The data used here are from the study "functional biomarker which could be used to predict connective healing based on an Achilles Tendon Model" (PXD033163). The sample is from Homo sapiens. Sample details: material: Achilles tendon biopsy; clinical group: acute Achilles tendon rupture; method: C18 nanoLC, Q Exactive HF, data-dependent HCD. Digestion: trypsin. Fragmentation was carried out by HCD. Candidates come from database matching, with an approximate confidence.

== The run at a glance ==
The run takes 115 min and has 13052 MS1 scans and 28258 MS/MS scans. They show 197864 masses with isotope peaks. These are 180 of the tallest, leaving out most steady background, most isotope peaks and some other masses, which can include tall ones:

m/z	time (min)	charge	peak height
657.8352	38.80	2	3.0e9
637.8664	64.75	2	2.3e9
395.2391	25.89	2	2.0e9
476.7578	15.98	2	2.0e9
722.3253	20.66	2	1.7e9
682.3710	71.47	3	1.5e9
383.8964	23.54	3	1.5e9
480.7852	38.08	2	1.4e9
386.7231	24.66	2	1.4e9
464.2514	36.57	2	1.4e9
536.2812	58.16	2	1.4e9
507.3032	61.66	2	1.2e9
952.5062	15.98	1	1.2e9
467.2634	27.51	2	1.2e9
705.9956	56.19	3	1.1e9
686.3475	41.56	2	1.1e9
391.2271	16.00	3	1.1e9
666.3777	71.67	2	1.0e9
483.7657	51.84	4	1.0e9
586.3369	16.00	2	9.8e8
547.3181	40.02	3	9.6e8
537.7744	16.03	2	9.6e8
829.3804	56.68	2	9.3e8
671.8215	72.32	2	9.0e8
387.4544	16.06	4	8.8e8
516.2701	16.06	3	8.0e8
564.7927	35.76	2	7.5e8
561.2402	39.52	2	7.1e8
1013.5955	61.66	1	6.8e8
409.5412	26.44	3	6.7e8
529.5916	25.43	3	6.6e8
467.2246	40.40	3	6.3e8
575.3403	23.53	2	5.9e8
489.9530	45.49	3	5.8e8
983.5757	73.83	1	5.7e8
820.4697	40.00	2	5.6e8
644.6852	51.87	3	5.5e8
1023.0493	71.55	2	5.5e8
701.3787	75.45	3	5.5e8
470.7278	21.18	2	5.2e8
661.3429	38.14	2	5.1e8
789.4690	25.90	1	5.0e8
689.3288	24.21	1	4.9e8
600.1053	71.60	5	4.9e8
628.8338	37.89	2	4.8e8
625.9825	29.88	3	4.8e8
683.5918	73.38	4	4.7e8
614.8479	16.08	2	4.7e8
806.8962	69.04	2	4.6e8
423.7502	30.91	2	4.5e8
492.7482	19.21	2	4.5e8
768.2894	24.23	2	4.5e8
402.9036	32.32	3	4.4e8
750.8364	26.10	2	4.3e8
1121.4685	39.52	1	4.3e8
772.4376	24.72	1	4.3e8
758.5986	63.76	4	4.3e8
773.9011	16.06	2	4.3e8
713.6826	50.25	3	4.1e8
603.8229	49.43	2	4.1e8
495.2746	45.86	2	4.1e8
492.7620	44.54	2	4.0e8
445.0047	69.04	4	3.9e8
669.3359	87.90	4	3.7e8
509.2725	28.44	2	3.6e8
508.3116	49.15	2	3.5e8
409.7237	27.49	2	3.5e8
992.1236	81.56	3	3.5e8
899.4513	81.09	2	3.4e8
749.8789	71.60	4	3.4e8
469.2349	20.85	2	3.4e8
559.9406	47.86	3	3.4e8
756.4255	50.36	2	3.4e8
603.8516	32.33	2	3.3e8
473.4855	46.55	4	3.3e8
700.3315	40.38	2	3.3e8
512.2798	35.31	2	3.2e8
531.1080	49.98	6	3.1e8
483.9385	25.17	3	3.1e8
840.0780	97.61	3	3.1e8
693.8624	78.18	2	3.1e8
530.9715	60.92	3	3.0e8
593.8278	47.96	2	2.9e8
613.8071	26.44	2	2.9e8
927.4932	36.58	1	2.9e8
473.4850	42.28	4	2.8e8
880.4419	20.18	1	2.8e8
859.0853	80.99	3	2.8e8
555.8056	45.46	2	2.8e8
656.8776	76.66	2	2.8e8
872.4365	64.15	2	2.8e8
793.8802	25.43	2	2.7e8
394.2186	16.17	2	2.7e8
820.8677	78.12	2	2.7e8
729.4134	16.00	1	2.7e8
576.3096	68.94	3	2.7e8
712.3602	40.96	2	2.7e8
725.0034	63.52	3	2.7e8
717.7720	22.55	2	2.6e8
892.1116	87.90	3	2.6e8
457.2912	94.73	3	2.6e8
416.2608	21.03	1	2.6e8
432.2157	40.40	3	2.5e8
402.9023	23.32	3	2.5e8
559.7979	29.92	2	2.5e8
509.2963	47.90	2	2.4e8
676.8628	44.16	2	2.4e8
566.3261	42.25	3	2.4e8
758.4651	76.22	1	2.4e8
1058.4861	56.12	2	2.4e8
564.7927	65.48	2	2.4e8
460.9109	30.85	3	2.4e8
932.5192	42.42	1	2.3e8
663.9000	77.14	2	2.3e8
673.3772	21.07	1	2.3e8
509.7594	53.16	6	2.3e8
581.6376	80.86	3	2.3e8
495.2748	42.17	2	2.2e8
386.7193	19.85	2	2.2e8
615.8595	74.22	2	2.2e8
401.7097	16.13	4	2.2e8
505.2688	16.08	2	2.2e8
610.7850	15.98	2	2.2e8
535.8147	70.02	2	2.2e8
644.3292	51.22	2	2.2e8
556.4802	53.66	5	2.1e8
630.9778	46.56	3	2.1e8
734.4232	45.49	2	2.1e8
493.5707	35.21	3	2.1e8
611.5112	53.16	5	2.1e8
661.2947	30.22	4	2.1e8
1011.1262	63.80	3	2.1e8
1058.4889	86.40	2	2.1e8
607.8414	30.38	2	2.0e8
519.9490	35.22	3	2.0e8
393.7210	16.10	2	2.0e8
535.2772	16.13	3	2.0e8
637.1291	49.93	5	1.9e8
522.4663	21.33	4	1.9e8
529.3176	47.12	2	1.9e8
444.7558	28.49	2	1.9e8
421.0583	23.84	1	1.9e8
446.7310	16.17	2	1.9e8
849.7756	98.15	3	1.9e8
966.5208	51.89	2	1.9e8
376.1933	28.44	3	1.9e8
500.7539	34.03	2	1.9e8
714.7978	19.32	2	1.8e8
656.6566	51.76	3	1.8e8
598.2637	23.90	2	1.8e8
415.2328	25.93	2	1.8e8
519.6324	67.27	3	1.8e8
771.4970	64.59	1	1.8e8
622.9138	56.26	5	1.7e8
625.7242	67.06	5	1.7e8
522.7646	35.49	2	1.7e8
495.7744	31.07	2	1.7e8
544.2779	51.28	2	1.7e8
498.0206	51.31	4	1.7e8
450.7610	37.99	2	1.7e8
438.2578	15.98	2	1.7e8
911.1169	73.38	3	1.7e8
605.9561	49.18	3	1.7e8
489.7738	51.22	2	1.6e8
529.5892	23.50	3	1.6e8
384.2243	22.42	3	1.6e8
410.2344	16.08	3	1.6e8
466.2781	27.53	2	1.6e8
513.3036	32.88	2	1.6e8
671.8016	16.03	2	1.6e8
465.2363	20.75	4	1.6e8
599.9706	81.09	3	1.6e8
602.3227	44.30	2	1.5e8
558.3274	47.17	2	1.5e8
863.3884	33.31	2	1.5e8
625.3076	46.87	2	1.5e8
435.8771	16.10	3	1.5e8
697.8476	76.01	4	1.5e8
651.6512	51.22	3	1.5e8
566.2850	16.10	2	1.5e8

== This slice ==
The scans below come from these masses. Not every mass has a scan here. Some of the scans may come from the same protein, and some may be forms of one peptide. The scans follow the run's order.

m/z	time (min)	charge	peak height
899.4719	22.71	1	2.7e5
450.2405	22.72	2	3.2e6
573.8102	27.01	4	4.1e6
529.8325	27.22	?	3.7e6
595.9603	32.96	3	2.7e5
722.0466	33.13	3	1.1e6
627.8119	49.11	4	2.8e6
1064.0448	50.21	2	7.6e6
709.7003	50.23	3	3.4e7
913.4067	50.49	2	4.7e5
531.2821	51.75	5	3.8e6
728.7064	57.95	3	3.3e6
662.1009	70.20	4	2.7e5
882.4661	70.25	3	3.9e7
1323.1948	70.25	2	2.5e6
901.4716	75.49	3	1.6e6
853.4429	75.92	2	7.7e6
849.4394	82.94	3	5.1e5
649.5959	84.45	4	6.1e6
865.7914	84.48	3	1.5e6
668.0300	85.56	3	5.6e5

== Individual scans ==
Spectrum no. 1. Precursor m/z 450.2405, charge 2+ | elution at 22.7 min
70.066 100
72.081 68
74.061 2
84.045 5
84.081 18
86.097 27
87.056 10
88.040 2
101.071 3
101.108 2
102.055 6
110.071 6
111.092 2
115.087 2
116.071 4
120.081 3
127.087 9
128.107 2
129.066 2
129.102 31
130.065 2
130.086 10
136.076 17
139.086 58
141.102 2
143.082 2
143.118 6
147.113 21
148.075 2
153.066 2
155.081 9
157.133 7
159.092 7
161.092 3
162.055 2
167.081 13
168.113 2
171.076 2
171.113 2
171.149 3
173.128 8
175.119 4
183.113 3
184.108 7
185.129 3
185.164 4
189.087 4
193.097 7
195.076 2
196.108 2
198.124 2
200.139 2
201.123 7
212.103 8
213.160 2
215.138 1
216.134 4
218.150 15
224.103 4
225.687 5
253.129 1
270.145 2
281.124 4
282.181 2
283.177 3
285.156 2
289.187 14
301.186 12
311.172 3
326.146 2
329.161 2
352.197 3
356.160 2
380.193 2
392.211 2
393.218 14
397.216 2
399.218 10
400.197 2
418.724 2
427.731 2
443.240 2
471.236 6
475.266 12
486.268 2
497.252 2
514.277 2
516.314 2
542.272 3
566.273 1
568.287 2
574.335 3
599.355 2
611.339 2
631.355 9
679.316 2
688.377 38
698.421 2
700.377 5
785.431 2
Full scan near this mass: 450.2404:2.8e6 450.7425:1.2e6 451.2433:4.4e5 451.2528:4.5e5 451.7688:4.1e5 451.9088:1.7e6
Fragment matches:
70.066,imm. P
72.081,imm. V
84.081,imm. K-NH3
87.056,a1
101.108,imm. K
115.087,AA-CO internal
127.087,PG-CO internal
129.102,y1-H2O
130.086,y1-NH3
143.082,AA internal
147.113,y1
155.081,PG internal
159.092,imm. W
184.108,a2
200.139,y2-H2O
201.123,y2-NH3
212.103,b2
218.150,y2
289.187,y3
311.172,PGGV internal
326.146,b4
329.161,WAA internal
393.218,y8^2
400.197,GGVW internal
475.266,y4
497.252,PGGVW internal
568.287,PGGVWA internal
574.335,y5
631.355,y6
688.377,y7
785.431,y8
Interpretation: (cam)-GPGGVWAAK
Match probability: 85%
Source protein: Serum amyloid A-4 protein (SAA4, P35542)

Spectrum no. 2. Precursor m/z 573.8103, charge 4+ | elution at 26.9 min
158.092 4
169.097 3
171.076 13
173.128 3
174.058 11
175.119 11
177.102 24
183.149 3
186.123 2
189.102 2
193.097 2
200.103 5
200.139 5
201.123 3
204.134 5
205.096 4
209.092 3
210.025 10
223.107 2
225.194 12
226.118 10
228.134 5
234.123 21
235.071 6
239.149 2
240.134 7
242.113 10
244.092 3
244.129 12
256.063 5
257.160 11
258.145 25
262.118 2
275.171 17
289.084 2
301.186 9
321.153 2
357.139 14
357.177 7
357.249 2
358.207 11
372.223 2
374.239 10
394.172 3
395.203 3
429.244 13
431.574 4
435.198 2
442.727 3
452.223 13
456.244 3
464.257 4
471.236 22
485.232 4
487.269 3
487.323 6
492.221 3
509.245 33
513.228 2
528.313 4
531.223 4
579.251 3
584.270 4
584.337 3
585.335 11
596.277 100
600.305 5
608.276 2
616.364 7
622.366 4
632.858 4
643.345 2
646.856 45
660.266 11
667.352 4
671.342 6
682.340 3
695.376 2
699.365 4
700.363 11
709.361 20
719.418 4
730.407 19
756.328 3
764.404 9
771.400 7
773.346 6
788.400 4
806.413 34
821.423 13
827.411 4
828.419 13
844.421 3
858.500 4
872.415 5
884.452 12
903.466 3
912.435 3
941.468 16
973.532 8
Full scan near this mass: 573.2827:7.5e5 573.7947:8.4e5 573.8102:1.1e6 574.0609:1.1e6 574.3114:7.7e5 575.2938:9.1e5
Fragment matches:
158.092,y1-NH3
175.119,y1
240.134,ISG-H2O internal
258.145,ISG internal
321.153,y2-NH3
395.203,y3
431.574,b11^3
435.198,y4-NH3
452.223,y4
456.244,y18^4
492.221,y5-NH3
509.245,y5
579.251,y6-NH3
596.277,y6
600.305,b4
622.366,PSLRPA internal
646.856,b11^2
671.342,b5
695.376,b12^2
709.361,y7
788.400,y8-H2O
806.413,y8
903.466,y9
Interpretation: K(cam)REEAPSLRPAPPPISGGGYR
Match probability: 45%
Lower-ranked matches: (cam)-KREEAPSLRPAPPPISGGGYR, probability 35%
The site of the modification is ambiguous.
Source protein: Fibrinogen beta chain (FGB, P02675), if the peptide is right

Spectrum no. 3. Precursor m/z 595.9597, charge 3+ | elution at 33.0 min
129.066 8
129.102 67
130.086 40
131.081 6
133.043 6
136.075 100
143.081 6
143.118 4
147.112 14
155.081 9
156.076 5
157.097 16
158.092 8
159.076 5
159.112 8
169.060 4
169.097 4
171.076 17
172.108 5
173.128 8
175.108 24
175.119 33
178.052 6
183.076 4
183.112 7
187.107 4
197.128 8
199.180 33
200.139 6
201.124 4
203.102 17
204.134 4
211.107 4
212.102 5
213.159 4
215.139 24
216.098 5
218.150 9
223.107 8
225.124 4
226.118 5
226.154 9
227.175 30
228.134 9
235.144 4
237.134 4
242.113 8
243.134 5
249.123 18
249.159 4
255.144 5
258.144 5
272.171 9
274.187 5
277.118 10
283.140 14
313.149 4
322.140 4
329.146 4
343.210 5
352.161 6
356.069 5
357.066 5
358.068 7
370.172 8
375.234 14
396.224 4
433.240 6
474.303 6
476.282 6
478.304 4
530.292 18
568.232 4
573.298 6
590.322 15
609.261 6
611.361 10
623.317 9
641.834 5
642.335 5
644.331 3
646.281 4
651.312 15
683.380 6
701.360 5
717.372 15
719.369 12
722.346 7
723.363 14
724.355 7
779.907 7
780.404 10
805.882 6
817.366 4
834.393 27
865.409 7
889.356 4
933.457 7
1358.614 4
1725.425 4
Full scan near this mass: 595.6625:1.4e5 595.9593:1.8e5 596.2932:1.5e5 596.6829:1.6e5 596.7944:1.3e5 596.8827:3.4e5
Fragment matches:
136.075,imm. Y
158.092,y1-NH3
175.108,a2
175.119,y1
203.102,b2
274.187,y2
375.234,y3
476.282,y4
573.298,y5-NH3
590.322,y5
651.312,PKDFY internal
701.360,y6-H2O
719.369,y6
817.366,y7-NH3
834.393,y7
933.457,y8
1358.614,y11
Interpretation: TTPKDFYVDENTTVR
Match probability: 99%
Source protein: Kallistatin (SERPINA4, P29622)

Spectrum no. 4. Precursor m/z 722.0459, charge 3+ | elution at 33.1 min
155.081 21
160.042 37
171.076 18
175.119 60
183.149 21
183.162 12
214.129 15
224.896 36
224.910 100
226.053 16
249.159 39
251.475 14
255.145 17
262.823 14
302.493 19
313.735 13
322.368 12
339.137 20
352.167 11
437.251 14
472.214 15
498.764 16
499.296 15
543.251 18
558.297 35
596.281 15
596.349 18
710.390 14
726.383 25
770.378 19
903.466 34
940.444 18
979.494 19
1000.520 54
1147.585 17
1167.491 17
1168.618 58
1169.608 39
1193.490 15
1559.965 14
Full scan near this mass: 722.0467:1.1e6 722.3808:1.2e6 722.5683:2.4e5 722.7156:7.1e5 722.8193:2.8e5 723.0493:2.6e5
Fragment matches:
175.119,y1
214.129,b1
472.214,b3
498.764,b8^2
543.251,b4
596.281,y6
710.390,y14-H2O^2
903.466,y9
979.494,b8-NH3
1000.520,y10
1147.585,b10-NH3
1168.618,y12
Interpretation: (cam)-REEAPSLRPAPPPISGGGYR
Match probability: 35%
Source protein: Fibrinogen beta chain (FGB, P02675), if the peptide is right

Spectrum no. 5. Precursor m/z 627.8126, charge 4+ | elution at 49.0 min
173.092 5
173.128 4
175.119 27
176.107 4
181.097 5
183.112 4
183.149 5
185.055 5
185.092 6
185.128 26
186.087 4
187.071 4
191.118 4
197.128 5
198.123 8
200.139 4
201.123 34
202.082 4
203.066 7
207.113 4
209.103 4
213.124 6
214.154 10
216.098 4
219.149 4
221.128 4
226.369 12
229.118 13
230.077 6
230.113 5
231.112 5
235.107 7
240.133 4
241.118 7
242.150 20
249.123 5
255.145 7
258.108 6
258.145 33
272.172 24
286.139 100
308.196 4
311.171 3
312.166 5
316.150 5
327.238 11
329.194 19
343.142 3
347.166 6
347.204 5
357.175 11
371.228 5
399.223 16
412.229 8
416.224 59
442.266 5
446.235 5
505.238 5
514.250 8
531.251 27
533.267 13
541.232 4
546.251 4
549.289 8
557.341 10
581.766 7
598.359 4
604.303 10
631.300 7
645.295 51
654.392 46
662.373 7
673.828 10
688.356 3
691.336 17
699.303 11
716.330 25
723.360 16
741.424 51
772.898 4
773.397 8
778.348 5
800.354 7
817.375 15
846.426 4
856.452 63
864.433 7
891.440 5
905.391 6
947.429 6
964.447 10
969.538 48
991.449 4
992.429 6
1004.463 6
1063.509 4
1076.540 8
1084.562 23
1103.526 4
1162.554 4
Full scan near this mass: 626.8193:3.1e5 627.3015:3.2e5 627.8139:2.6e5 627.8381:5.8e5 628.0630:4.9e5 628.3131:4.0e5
Fragment matches:
175.119,y1
185.128,b2
214.154,a3
240.133,GIS-H2O internal
242.150,b3
255.145,y2-NH3
258.145,GIS internal
272.172,y2
312.166,y3-NH3
329.194,y3
371.228,LGIS internal
399.223,AEVV internal
412.229,b8^2
416.224,y4
442.266,b5
531.251,y5
645.295,y6
673.828,b12^2
699.303,y7-NH3
716.330,y7
723.360,b13^2
772.898,b14^2
800.354,y8-NH3
817.375,y8
846.426,b15^2
947.429,y9-NH3
964.447,y9
1063.509,y10
1162.554,y21^2
Interpretation: ALGISPFHEH(cam)AEVVFTANDSGPR
Match probability: 35%
Lower-ranked matches: ALGISPFH(cam)EHAEVVFTANDSGPR, probability 25%; ALGISPFHEHAE(cam)VVFTANDSGPR, probability 10%; ALGISPFHE(cam)HAEVVFTANDSGPR, probability 10%
The site of the modification is ambiguous.
Source protein: Transthyretin (TTR, P02766), if the peptide is right

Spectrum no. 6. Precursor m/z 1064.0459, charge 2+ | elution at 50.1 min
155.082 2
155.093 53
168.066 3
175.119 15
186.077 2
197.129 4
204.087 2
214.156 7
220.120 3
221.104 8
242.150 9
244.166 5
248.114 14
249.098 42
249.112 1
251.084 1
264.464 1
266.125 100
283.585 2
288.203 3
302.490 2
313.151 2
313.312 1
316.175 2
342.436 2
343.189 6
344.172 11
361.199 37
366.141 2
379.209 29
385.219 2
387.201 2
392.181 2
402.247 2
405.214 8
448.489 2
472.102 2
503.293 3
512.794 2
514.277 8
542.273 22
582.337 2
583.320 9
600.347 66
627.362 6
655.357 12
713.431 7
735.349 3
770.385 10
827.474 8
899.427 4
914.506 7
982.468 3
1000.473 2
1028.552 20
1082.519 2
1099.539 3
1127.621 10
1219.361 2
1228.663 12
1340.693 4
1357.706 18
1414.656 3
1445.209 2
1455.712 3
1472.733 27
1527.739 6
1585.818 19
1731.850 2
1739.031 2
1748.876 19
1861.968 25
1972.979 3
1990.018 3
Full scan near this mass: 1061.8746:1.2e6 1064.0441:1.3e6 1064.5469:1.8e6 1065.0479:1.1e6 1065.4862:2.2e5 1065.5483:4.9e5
Fragment matches:
175.119,y1
214.156,QL-CO internal
242.150,QL internal
248.114,b2-H2O
249.098,b2-NH3
266.125,b2
288.203,y2
313.151,PTN internal
361.199,b3-H2O
379.209,b3
385.219,y3-NH3
392.181,YID internal
402.247,y3
405.214,QLY internal
503.293,y4
514.277,a4
542.273,b4
582.337,y5-H2O
583.320,y5-NH3
600.347,y5
627.362,a5
655.357,b5
713.431,y6
770.385,b6
827.474,y7
899.427,b7
914.506,y8
982.468,b8-H2O
1000.473,b8
1028.552,y9
1082.519,b9-NH3
1099.539,b9
1127.621,y10
1228.663,y11
1340.693,y12-NH3
1357.706,y12
1414.656,b12
1455.712,y13-NH3
1472.733,y13
1527.739,b13
1585.818,y14
1731.850,y15-NH3
1748.876,y15
1861.968,y16
1990.018,y17
Interpretation: HQLYIDETVNSNIPTNLR
Match probability: 99%
Source protein: Fibrinogen beta chain (FGB, P02675)

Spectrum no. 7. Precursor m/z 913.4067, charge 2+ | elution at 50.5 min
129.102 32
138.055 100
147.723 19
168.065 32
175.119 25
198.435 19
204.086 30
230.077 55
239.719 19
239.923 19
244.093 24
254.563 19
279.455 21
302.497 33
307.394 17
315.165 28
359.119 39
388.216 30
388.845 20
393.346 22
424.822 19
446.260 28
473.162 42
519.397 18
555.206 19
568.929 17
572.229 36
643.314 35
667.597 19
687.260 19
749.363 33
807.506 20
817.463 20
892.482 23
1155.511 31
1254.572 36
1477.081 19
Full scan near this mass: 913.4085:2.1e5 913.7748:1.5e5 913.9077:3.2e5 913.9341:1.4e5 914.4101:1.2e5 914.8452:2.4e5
Fragment matches:
129.102,y1-H2O
230.077,b2
315.165,y2-H2O
359.119,b3
446.260,y3
473.162,b4
555.206,b5-NH3
572.229,b5
749.363,y6
1155.511,y9
1254.572,y10
Interpretation: DNENVVNEYSSELE(cam)K
Match probability: 75%
Source protein: Fibrinogen beta chain (FGB, P02675), if the peptide is right

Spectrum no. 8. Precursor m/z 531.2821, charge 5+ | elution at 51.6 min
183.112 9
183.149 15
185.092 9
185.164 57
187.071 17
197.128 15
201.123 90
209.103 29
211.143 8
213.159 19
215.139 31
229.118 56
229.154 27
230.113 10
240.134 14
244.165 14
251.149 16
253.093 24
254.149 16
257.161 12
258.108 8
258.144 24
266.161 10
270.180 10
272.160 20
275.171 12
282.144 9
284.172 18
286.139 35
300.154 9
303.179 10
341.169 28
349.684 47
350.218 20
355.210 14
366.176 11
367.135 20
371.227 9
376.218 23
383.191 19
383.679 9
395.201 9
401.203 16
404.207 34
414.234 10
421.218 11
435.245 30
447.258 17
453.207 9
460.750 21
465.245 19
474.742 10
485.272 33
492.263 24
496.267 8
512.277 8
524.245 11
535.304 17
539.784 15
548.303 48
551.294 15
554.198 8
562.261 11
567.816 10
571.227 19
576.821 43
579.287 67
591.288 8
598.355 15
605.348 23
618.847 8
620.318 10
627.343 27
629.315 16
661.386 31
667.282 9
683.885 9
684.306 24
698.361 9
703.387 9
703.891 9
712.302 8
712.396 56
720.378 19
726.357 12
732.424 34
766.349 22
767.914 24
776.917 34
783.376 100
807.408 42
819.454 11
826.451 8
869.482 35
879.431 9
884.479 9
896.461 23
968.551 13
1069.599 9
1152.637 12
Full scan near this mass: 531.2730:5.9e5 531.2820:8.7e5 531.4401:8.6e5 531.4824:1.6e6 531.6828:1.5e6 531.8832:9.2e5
Fragment matches: none made
Interpretation: none found

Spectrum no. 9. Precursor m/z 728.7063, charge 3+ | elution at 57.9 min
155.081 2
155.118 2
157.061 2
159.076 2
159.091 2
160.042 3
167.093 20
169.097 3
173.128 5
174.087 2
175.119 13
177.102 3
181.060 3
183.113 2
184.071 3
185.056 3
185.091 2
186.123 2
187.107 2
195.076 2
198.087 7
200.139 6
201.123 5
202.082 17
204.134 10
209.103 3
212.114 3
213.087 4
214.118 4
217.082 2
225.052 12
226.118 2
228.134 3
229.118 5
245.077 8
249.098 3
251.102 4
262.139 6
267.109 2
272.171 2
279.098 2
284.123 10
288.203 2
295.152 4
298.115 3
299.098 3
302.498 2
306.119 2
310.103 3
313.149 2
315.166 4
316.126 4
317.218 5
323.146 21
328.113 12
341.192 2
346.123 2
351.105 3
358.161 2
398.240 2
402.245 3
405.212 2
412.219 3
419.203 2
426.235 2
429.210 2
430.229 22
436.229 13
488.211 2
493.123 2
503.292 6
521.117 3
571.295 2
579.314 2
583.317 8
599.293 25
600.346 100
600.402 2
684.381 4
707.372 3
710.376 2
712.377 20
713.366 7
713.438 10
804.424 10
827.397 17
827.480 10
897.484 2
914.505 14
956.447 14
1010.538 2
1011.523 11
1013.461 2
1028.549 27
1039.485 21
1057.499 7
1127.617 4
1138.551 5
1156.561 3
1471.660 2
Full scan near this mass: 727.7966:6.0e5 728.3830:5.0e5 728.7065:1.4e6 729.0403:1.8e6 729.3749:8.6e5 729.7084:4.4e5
Fragment matches:
167.093,a1
173.128,TV-CO internal
174.087,NS-CO internal
175.119,y1
183.113,TV-H2O internal
184.071,NS-H2O internal
186.123,VN-CO internal
200.139,NI-CO internal
201.123,TV internal
202.082,NS internal
214.118,VN internal
217.082,DE-CO internal
228.134,NI internal
229.118,ID internal
245.077,DE internal
288.203,y2
295.152,a2
298.115,NSN-H2O internal
306.119,b2-NH3
313.149,PTN internal
315.166,TVN internal
316.126,NSN internal
323.146,b2
328.113,DET-H2O internal
346.123,DET internal
358.161,IDE internal
402.245,y3
405.212,QLY internal
412.219,SNIP internal
419.203,b3-NH3
426.235,NIPT internal
429.210,NSNI internal
436.229,b3
503.292,y4
571.295,a4
583.317,y5-NH3
599.293,b4
600.346,y5
684.381,a5
712.377,b5
827.397,b6
827.480,y7
897.484,y8-NH3
914.505,y8
956.447,b7
1010.538,y9-H2O
1011.523,y9-NH3
1028.549,y9
1039.485,b8-H2O
1057.499,b8
1127.617,y10
1138.551,b9-H2O
1156.561,b9
Interpretation: (cam)-HQLYIDETVNSNIPTNLR
Match probability: 40%
Lower-ranked matches: H(cam)QLYIDETVNSNIPTNLR, probability 30%
The site of the modification is ambiguous.
Source protein: Fibrinogen beta chain (FGB, P02675), if the peptide is right

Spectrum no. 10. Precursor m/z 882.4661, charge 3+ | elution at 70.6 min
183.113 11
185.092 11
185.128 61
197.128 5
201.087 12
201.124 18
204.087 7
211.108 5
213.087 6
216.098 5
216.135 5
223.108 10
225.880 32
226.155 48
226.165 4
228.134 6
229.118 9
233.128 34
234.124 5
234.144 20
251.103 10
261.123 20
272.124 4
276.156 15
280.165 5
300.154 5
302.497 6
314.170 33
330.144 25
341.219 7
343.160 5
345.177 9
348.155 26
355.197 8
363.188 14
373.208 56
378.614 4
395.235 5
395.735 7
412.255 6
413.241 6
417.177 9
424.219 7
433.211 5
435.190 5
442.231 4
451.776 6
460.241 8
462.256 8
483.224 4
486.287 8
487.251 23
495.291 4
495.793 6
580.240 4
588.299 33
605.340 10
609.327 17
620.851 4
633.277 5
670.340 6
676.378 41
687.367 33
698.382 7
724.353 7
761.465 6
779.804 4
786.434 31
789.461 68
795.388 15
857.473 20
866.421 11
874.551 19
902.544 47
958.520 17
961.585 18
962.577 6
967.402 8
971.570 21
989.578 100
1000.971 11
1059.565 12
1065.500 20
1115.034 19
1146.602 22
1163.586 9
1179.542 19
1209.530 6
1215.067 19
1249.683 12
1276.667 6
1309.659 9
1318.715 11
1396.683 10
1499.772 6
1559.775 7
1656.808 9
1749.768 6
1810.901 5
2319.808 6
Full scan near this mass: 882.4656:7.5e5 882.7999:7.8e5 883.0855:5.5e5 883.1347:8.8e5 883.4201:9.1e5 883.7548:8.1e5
Fragment matches:
183.113,LS-H2O internal
185.092,SP internal
185.128,IA internal
201.124,LS internal
216.098,TN internal
223.108,YS-CO internal
226.155,PK internal
233.128,PY-CO internal
251.103,YS internal
261.123,PY internal
276.156,y2
330.144,SPY-H2O internal
348.155,SPY internal
355.197,y3-H2O
373.208,y3
395.235,b7^2
435.190,SPYS internal
451.776,b8^2
486.287,b9-H2O^2
487.251,y4
495.291,b9^2
588.299,y5
605.340,b5
670.340,y6-NH3
676.378,b6
687.367,y6
761.465,a7
786.434,y7
789.461,b7
857.473,y8
874.551,a8
902.544,b8
958.520,y9
961.585,a9
971.570,b9-H2O
989.578,b9
1059.565,y10
1146.602,y11
1249.683,b11
1309.659,y12
1318.715,b12-H2O
1396.683,y13
1656.808,y15
Interpretation: RYTIAALLSPYSYSTTAVVTNPKE
Match probability: 99%
Source protein: Transthyretin (TTR, P02766)

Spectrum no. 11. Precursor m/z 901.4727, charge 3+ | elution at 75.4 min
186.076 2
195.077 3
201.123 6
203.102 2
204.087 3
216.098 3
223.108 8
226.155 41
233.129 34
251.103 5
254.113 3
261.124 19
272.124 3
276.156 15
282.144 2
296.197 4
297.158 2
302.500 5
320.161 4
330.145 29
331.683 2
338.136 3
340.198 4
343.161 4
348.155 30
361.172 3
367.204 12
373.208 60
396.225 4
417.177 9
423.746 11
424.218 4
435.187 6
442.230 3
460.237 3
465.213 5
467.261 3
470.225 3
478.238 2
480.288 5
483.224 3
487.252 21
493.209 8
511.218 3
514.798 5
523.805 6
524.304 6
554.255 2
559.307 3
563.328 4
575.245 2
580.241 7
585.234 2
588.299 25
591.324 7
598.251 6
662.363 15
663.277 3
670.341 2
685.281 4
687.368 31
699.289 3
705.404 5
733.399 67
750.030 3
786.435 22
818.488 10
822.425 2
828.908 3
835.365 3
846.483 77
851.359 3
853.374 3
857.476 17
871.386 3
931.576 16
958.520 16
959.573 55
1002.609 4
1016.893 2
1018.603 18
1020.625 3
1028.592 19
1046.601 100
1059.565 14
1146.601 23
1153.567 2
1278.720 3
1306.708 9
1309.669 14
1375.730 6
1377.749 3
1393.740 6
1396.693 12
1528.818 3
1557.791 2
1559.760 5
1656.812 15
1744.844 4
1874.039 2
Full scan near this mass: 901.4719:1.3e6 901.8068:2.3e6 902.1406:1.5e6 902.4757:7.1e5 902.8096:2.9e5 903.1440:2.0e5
Compared with scan 10, the neutral mass is about 57.02 Da heavier. Shared peaks include that scan's y7, y8, y9, y10, y11, y12, y13 and y15. Shifted by that mass, divided by the ion's charge: that scan's b5 to 662.363, b6 to 733.399, b7 to 846.483, b7^2 to 423.746, b8 to 959.573.
Fragment matches:
201.123,LS internal
203.102,TT internal
216.098,TN internal
223.108,YS-CO internal
226.155,PK internal
233.129,PY-CO internal
251.103,YS internal
261.124,PY internal
276.156,y2
330.145,SPY-H2O internal
331.683,b5^2
338.136,SYS internal
340.198,NPK internal
348.155,SPY internal
361.172,STTA internal
367.204,b6^2
373.208,y3
423.746,b7^2
435.187,SPYS internal
470.225,y4-NH3
478.238,b3
480.288,b8^2
487.252,y4
511.218,PYSY internal
514.798,b9-H2O^2
523.805,b9^2
524.304,b9^2 M+1
563.328,b10-H2O^2
588.299,y5
591.324,b4
598.251,PYSYS internal
662.363,b5
670.341,y6-NH3
687.368,y6
705.404,a6
733.399,b6
786.435,y7
818.488,a7
822.425,b14^2
828.908,y15^2
846.483,b7
857.476,y8
931.576,a8
958.520,y9
959.573,b8
1018.603,a9
1028.592,b9-H2O
1046.601,b9
1059.565,y10
1146.601,y11
1278.720,a11
1306.708,b11
1309.669,y12
1375.730,b12-H2O
1393.740,b12
1396.693,y13
1559.760,y14
1656.812,y15
Interpretation: (cam)-RYTIAALLSPYSYSTTAVVTNPKE
Match probability: 60%
Source protein: Transthyretin (TTR, P02766), if the peptide is right

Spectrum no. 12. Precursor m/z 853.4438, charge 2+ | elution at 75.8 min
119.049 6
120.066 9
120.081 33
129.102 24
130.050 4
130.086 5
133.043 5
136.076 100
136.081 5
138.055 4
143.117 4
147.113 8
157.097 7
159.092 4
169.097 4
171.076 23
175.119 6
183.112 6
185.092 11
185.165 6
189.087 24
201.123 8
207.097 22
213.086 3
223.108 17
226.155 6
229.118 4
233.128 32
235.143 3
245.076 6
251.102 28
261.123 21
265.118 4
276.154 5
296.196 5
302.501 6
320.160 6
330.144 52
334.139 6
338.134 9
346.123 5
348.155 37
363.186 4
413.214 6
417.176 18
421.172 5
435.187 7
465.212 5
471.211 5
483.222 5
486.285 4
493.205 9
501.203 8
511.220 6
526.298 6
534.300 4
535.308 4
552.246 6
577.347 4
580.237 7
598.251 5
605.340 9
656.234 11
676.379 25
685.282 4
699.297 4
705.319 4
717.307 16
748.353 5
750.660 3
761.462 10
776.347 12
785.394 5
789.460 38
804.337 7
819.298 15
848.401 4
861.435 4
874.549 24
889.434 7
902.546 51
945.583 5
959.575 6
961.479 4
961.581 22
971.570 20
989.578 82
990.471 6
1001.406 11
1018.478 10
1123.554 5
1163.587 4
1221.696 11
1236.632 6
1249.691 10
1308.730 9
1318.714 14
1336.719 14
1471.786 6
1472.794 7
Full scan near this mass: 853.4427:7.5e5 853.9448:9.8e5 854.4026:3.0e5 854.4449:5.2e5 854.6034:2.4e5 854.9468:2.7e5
Compared with scan 10, the neutral mass is about 939.50 Da lighter. Shared peaks include that scan's b5, b6, b7, b8, b9 and b11. Shifted by that mass: that scan's y10 to 120.066 (y1 here), y11 to 207.097 (y2 here), y15 to 717.307 (y6 here).
Fragment matches:
120.066,y1
136.076,imm. Y
189.087,y2-H2O
207.097,y2
330.144,SPY-H2O internal
338.134,SYS internal
348.155,SPY internal
435.187,SPYS internal
486.285,b9-H2O^2
511.220,PYSY internal
534.300,b4
535.308,b10-NH3^2
577.347,a5
598.251,PYSYS internal
605.340,b5
676.379,b6
699.297,y6-H2O
717.307,y6
761.462,a7
785.394,b14-NH3^2
789.460,b7
804.337,y7
874.549,a8
902.546,b8
961.581,a9
971.570,b9-H2O
989.578,b9
1221.696,a11
1249.691,b11
1308.730,a12
1318.714,b12-H2O
1336.719,b12
Interpretation: RYTIAALLSPYSYST
Match probability: 99%
Source protein: Transthyretin (TTR, P02766)

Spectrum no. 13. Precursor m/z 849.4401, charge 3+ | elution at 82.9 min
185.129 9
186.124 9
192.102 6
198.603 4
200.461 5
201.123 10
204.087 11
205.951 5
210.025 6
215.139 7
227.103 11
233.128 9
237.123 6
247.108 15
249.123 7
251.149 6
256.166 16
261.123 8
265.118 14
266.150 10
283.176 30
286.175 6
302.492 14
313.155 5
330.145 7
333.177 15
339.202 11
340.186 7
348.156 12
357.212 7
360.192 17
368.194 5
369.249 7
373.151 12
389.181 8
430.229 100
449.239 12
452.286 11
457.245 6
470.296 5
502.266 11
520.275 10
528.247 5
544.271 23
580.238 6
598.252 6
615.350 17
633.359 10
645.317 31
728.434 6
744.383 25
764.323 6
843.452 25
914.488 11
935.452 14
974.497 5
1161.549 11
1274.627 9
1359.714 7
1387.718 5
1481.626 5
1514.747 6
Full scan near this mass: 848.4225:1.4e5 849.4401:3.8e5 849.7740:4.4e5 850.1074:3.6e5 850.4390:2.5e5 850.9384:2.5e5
Fragment matches:
185.129,IA internal
201.123,LS internal
215.139,TI internal
233.128,PY-CO internal
237.123,a2
247.108,b2-H2O
256.166,IAA internal
261.123,PY internal
265.118,b2
283.176,PK(cam) internal
286.175,TIA internal
330.145,SPY-H2O internal
333.177,y2
348.156,SPY internal
357.212,TIAA internal
360.192,b3-H2O
369.249,IAAL internal
430.229,y3
449.239,b4
502.266,b5-H2O
520.275,b5
544.271,y4
598.252,PYSYS internal
615.350,b6-H2O
633.359,b6
645.317,y5
728.434,b7-H2O
744.383,y6
843.452,y7
914.488,y8
Interpretation: YTIAALLSPYSYSTTAVVTNPK(cam)E
Match probability: 55%
Lower-ranked matches: YTIAALLSPYSYSTTAVVTNPKE(cam), probability 20%
The site of the modification is ambiguous.
Source protein: Transthyretin (TTR, P02766), if the peptide is right

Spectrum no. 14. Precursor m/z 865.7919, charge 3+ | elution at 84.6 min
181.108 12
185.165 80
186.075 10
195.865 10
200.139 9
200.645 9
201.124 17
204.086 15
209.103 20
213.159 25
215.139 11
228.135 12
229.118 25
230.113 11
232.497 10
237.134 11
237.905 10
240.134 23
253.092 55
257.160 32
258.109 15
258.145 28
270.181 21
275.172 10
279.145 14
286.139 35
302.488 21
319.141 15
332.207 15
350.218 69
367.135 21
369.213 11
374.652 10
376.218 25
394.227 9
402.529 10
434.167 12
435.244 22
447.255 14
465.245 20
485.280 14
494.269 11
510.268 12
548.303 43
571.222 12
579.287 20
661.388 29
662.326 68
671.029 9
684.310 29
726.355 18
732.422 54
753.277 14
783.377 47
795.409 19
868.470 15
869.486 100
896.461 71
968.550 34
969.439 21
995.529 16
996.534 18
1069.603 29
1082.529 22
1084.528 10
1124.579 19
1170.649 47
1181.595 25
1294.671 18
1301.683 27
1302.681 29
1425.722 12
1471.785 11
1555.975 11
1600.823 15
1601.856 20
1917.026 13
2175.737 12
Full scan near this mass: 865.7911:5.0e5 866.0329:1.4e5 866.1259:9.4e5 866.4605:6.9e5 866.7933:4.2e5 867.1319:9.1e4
Fragment matches:
181.108,HA-CO internal
185.165,a2
201.124,TV internal
209.103,HA internal
213.159,b2
215.139,IT internal
229.118,VE internal
230.113,TQ internal
237.134,VH internal
253.092,HD internal
257.160,y2-H2O
258.145,y2-NH3
270.181,GIV internal
275.172,y2
286.139,VEG internal
319.141,NFG internal
332.207,b3-H2O
350.218,b3
367.135,HDN internal
376.218,y3
434.167,DNFG internal
435.244,y8^2
447.255,y4
465.245,b4
548.303,y5
579.287,b5
661.388,y6
726.355,b6
732.422,y7
783.377,b7
868.470,a8
869.486,y8
896.461,b8
968.550,y9
995.529,b9
996.534,b9 M+1
1069.603,y10
1124.579,b10
1170.649,y11
1181.595,b11
1294.671,b12
1301.683,y12
1302.681,y12 M+1
1425.722,b13
1471.785,y14
1600.823,y15
Interpretation: VIHDNFGIVEGLMTTVHAITATQK
Match probability: 99%
Source protein: Glyceraldehyde-3-phosphate dehydrogenase (GAPDH, P04406)

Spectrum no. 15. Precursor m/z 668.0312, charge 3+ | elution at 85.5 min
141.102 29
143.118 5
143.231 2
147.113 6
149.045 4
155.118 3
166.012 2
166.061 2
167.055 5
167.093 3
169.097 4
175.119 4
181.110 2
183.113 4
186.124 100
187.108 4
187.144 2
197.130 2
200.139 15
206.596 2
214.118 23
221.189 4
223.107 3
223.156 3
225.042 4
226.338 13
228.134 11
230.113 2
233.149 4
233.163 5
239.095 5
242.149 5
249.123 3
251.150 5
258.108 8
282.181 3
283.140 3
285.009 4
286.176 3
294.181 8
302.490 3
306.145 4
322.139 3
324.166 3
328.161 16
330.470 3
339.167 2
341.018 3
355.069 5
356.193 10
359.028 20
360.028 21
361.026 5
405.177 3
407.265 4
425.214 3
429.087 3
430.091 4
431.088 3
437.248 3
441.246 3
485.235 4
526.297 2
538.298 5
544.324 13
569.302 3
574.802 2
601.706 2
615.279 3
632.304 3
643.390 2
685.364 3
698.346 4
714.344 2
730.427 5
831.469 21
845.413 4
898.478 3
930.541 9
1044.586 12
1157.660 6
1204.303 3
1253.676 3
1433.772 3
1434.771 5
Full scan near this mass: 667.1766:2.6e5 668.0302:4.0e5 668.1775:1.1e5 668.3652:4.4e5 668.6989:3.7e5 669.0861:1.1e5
Fragment matches:
147.113,y1
169.097,SV-H2O internal
186.124,a2
187.108,SV internal
200.139,NL-CO internal
214.118,b2
223.156,HL-CO internal
228.134,NL internal
230.113,QE-CO internal
242.149,LQ internal
251.150,HL internal
258.108,QE internal
294.181,y2
324.166,SVH internal
328.161,b3
356.193,NLQ internal
405.177,QEF internal
407.265,y3
425.214,TSVH internal
437.248,SVHL internal
441.246,b4
485.235,NLQE internal
544.324,y4
569.302,b5
643.390,y5
698.346,b6
730.427,y6
831.469,y7
845.413,b7
930.541,y8
1044.586,y9
1157.660,y10
1433.772,y12
1434.771,y12 M+1
Interpretation: (cam)-GVNLQEFLNVTSVHLFK
Match probability: 75%
Source protein: Coagulation factor XIII A chain (F13A1, P00488), if the peptide is right

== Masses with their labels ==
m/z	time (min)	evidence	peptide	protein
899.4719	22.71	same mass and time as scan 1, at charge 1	(cam)-GPGGVWAAK	SAA4
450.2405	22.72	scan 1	(cam)-GPGGVWAAK	SAA4
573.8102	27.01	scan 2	K(cam)REEAPSLRPAPPPISGGGYR (only a guess)	FGB, if the peptide is right
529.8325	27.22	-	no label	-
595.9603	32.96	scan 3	TTPKDFYVDENTTVR	SERPINA4
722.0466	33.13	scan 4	(cam)-REEAPSLRPAPPPISGGGYR (only a guess)	FGB, if the peptide is right
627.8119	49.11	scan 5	ALGISPFHEH(cam)AEVVFTANDSGPR (only a guess)	TTR, if the peptide is right
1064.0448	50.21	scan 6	HQLYIDETVNSNIPTNLR	FGB
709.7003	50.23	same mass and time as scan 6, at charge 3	HQLYIDETVNSNIPTNLR	FGB
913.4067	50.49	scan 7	DNENVVNEYSSELE(cam)K (uncertain)	FGB, if the peptide is right
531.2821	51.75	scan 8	no label	-
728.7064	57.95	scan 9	(cam)-HQLYIDETVNSNIPTNLR (only a guess)	FGB, if the peptide is right
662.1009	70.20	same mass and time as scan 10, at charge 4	RYTIAALLSPYSYSTTAVVTNPKE	TTR
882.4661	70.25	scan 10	RYTIAALLSPYSYSTTAVVTNPKE	TTR
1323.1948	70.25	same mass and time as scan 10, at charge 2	RYTIAALLSPYSYSTTAVVTNPKE	TTR
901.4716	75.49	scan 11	(cam)-RYTIAALLSPYSYSTTAVVTNPKE (uncertain)	TTR, if the peptide is right
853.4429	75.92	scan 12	RYTIAALLSPYSYST	TTR
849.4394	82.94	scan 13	YTIAALLSPYSYSTTAVVTNPK(cam)E (uncertain)	TTR, if the peptide is right
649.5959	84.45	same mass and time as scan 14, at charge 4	VIHDNFGIVEGLMTTVHAITATQK	GAPDH
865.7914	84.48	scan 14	VIHDNFGIVEGLMTTVHAITATQK	GAPDH
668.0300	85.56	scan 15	(cam)-GVNLQEFLNVTSVHLFK (uncertain)	F13A1, if the peptide is right

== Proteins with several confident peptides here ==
- Scans 10 and 12: 2 peptides of Transthyretin (TTR, P02766). These scans cover residues 124-147 of its 147 residues. Scans 5, 11 and 13 may belong here too.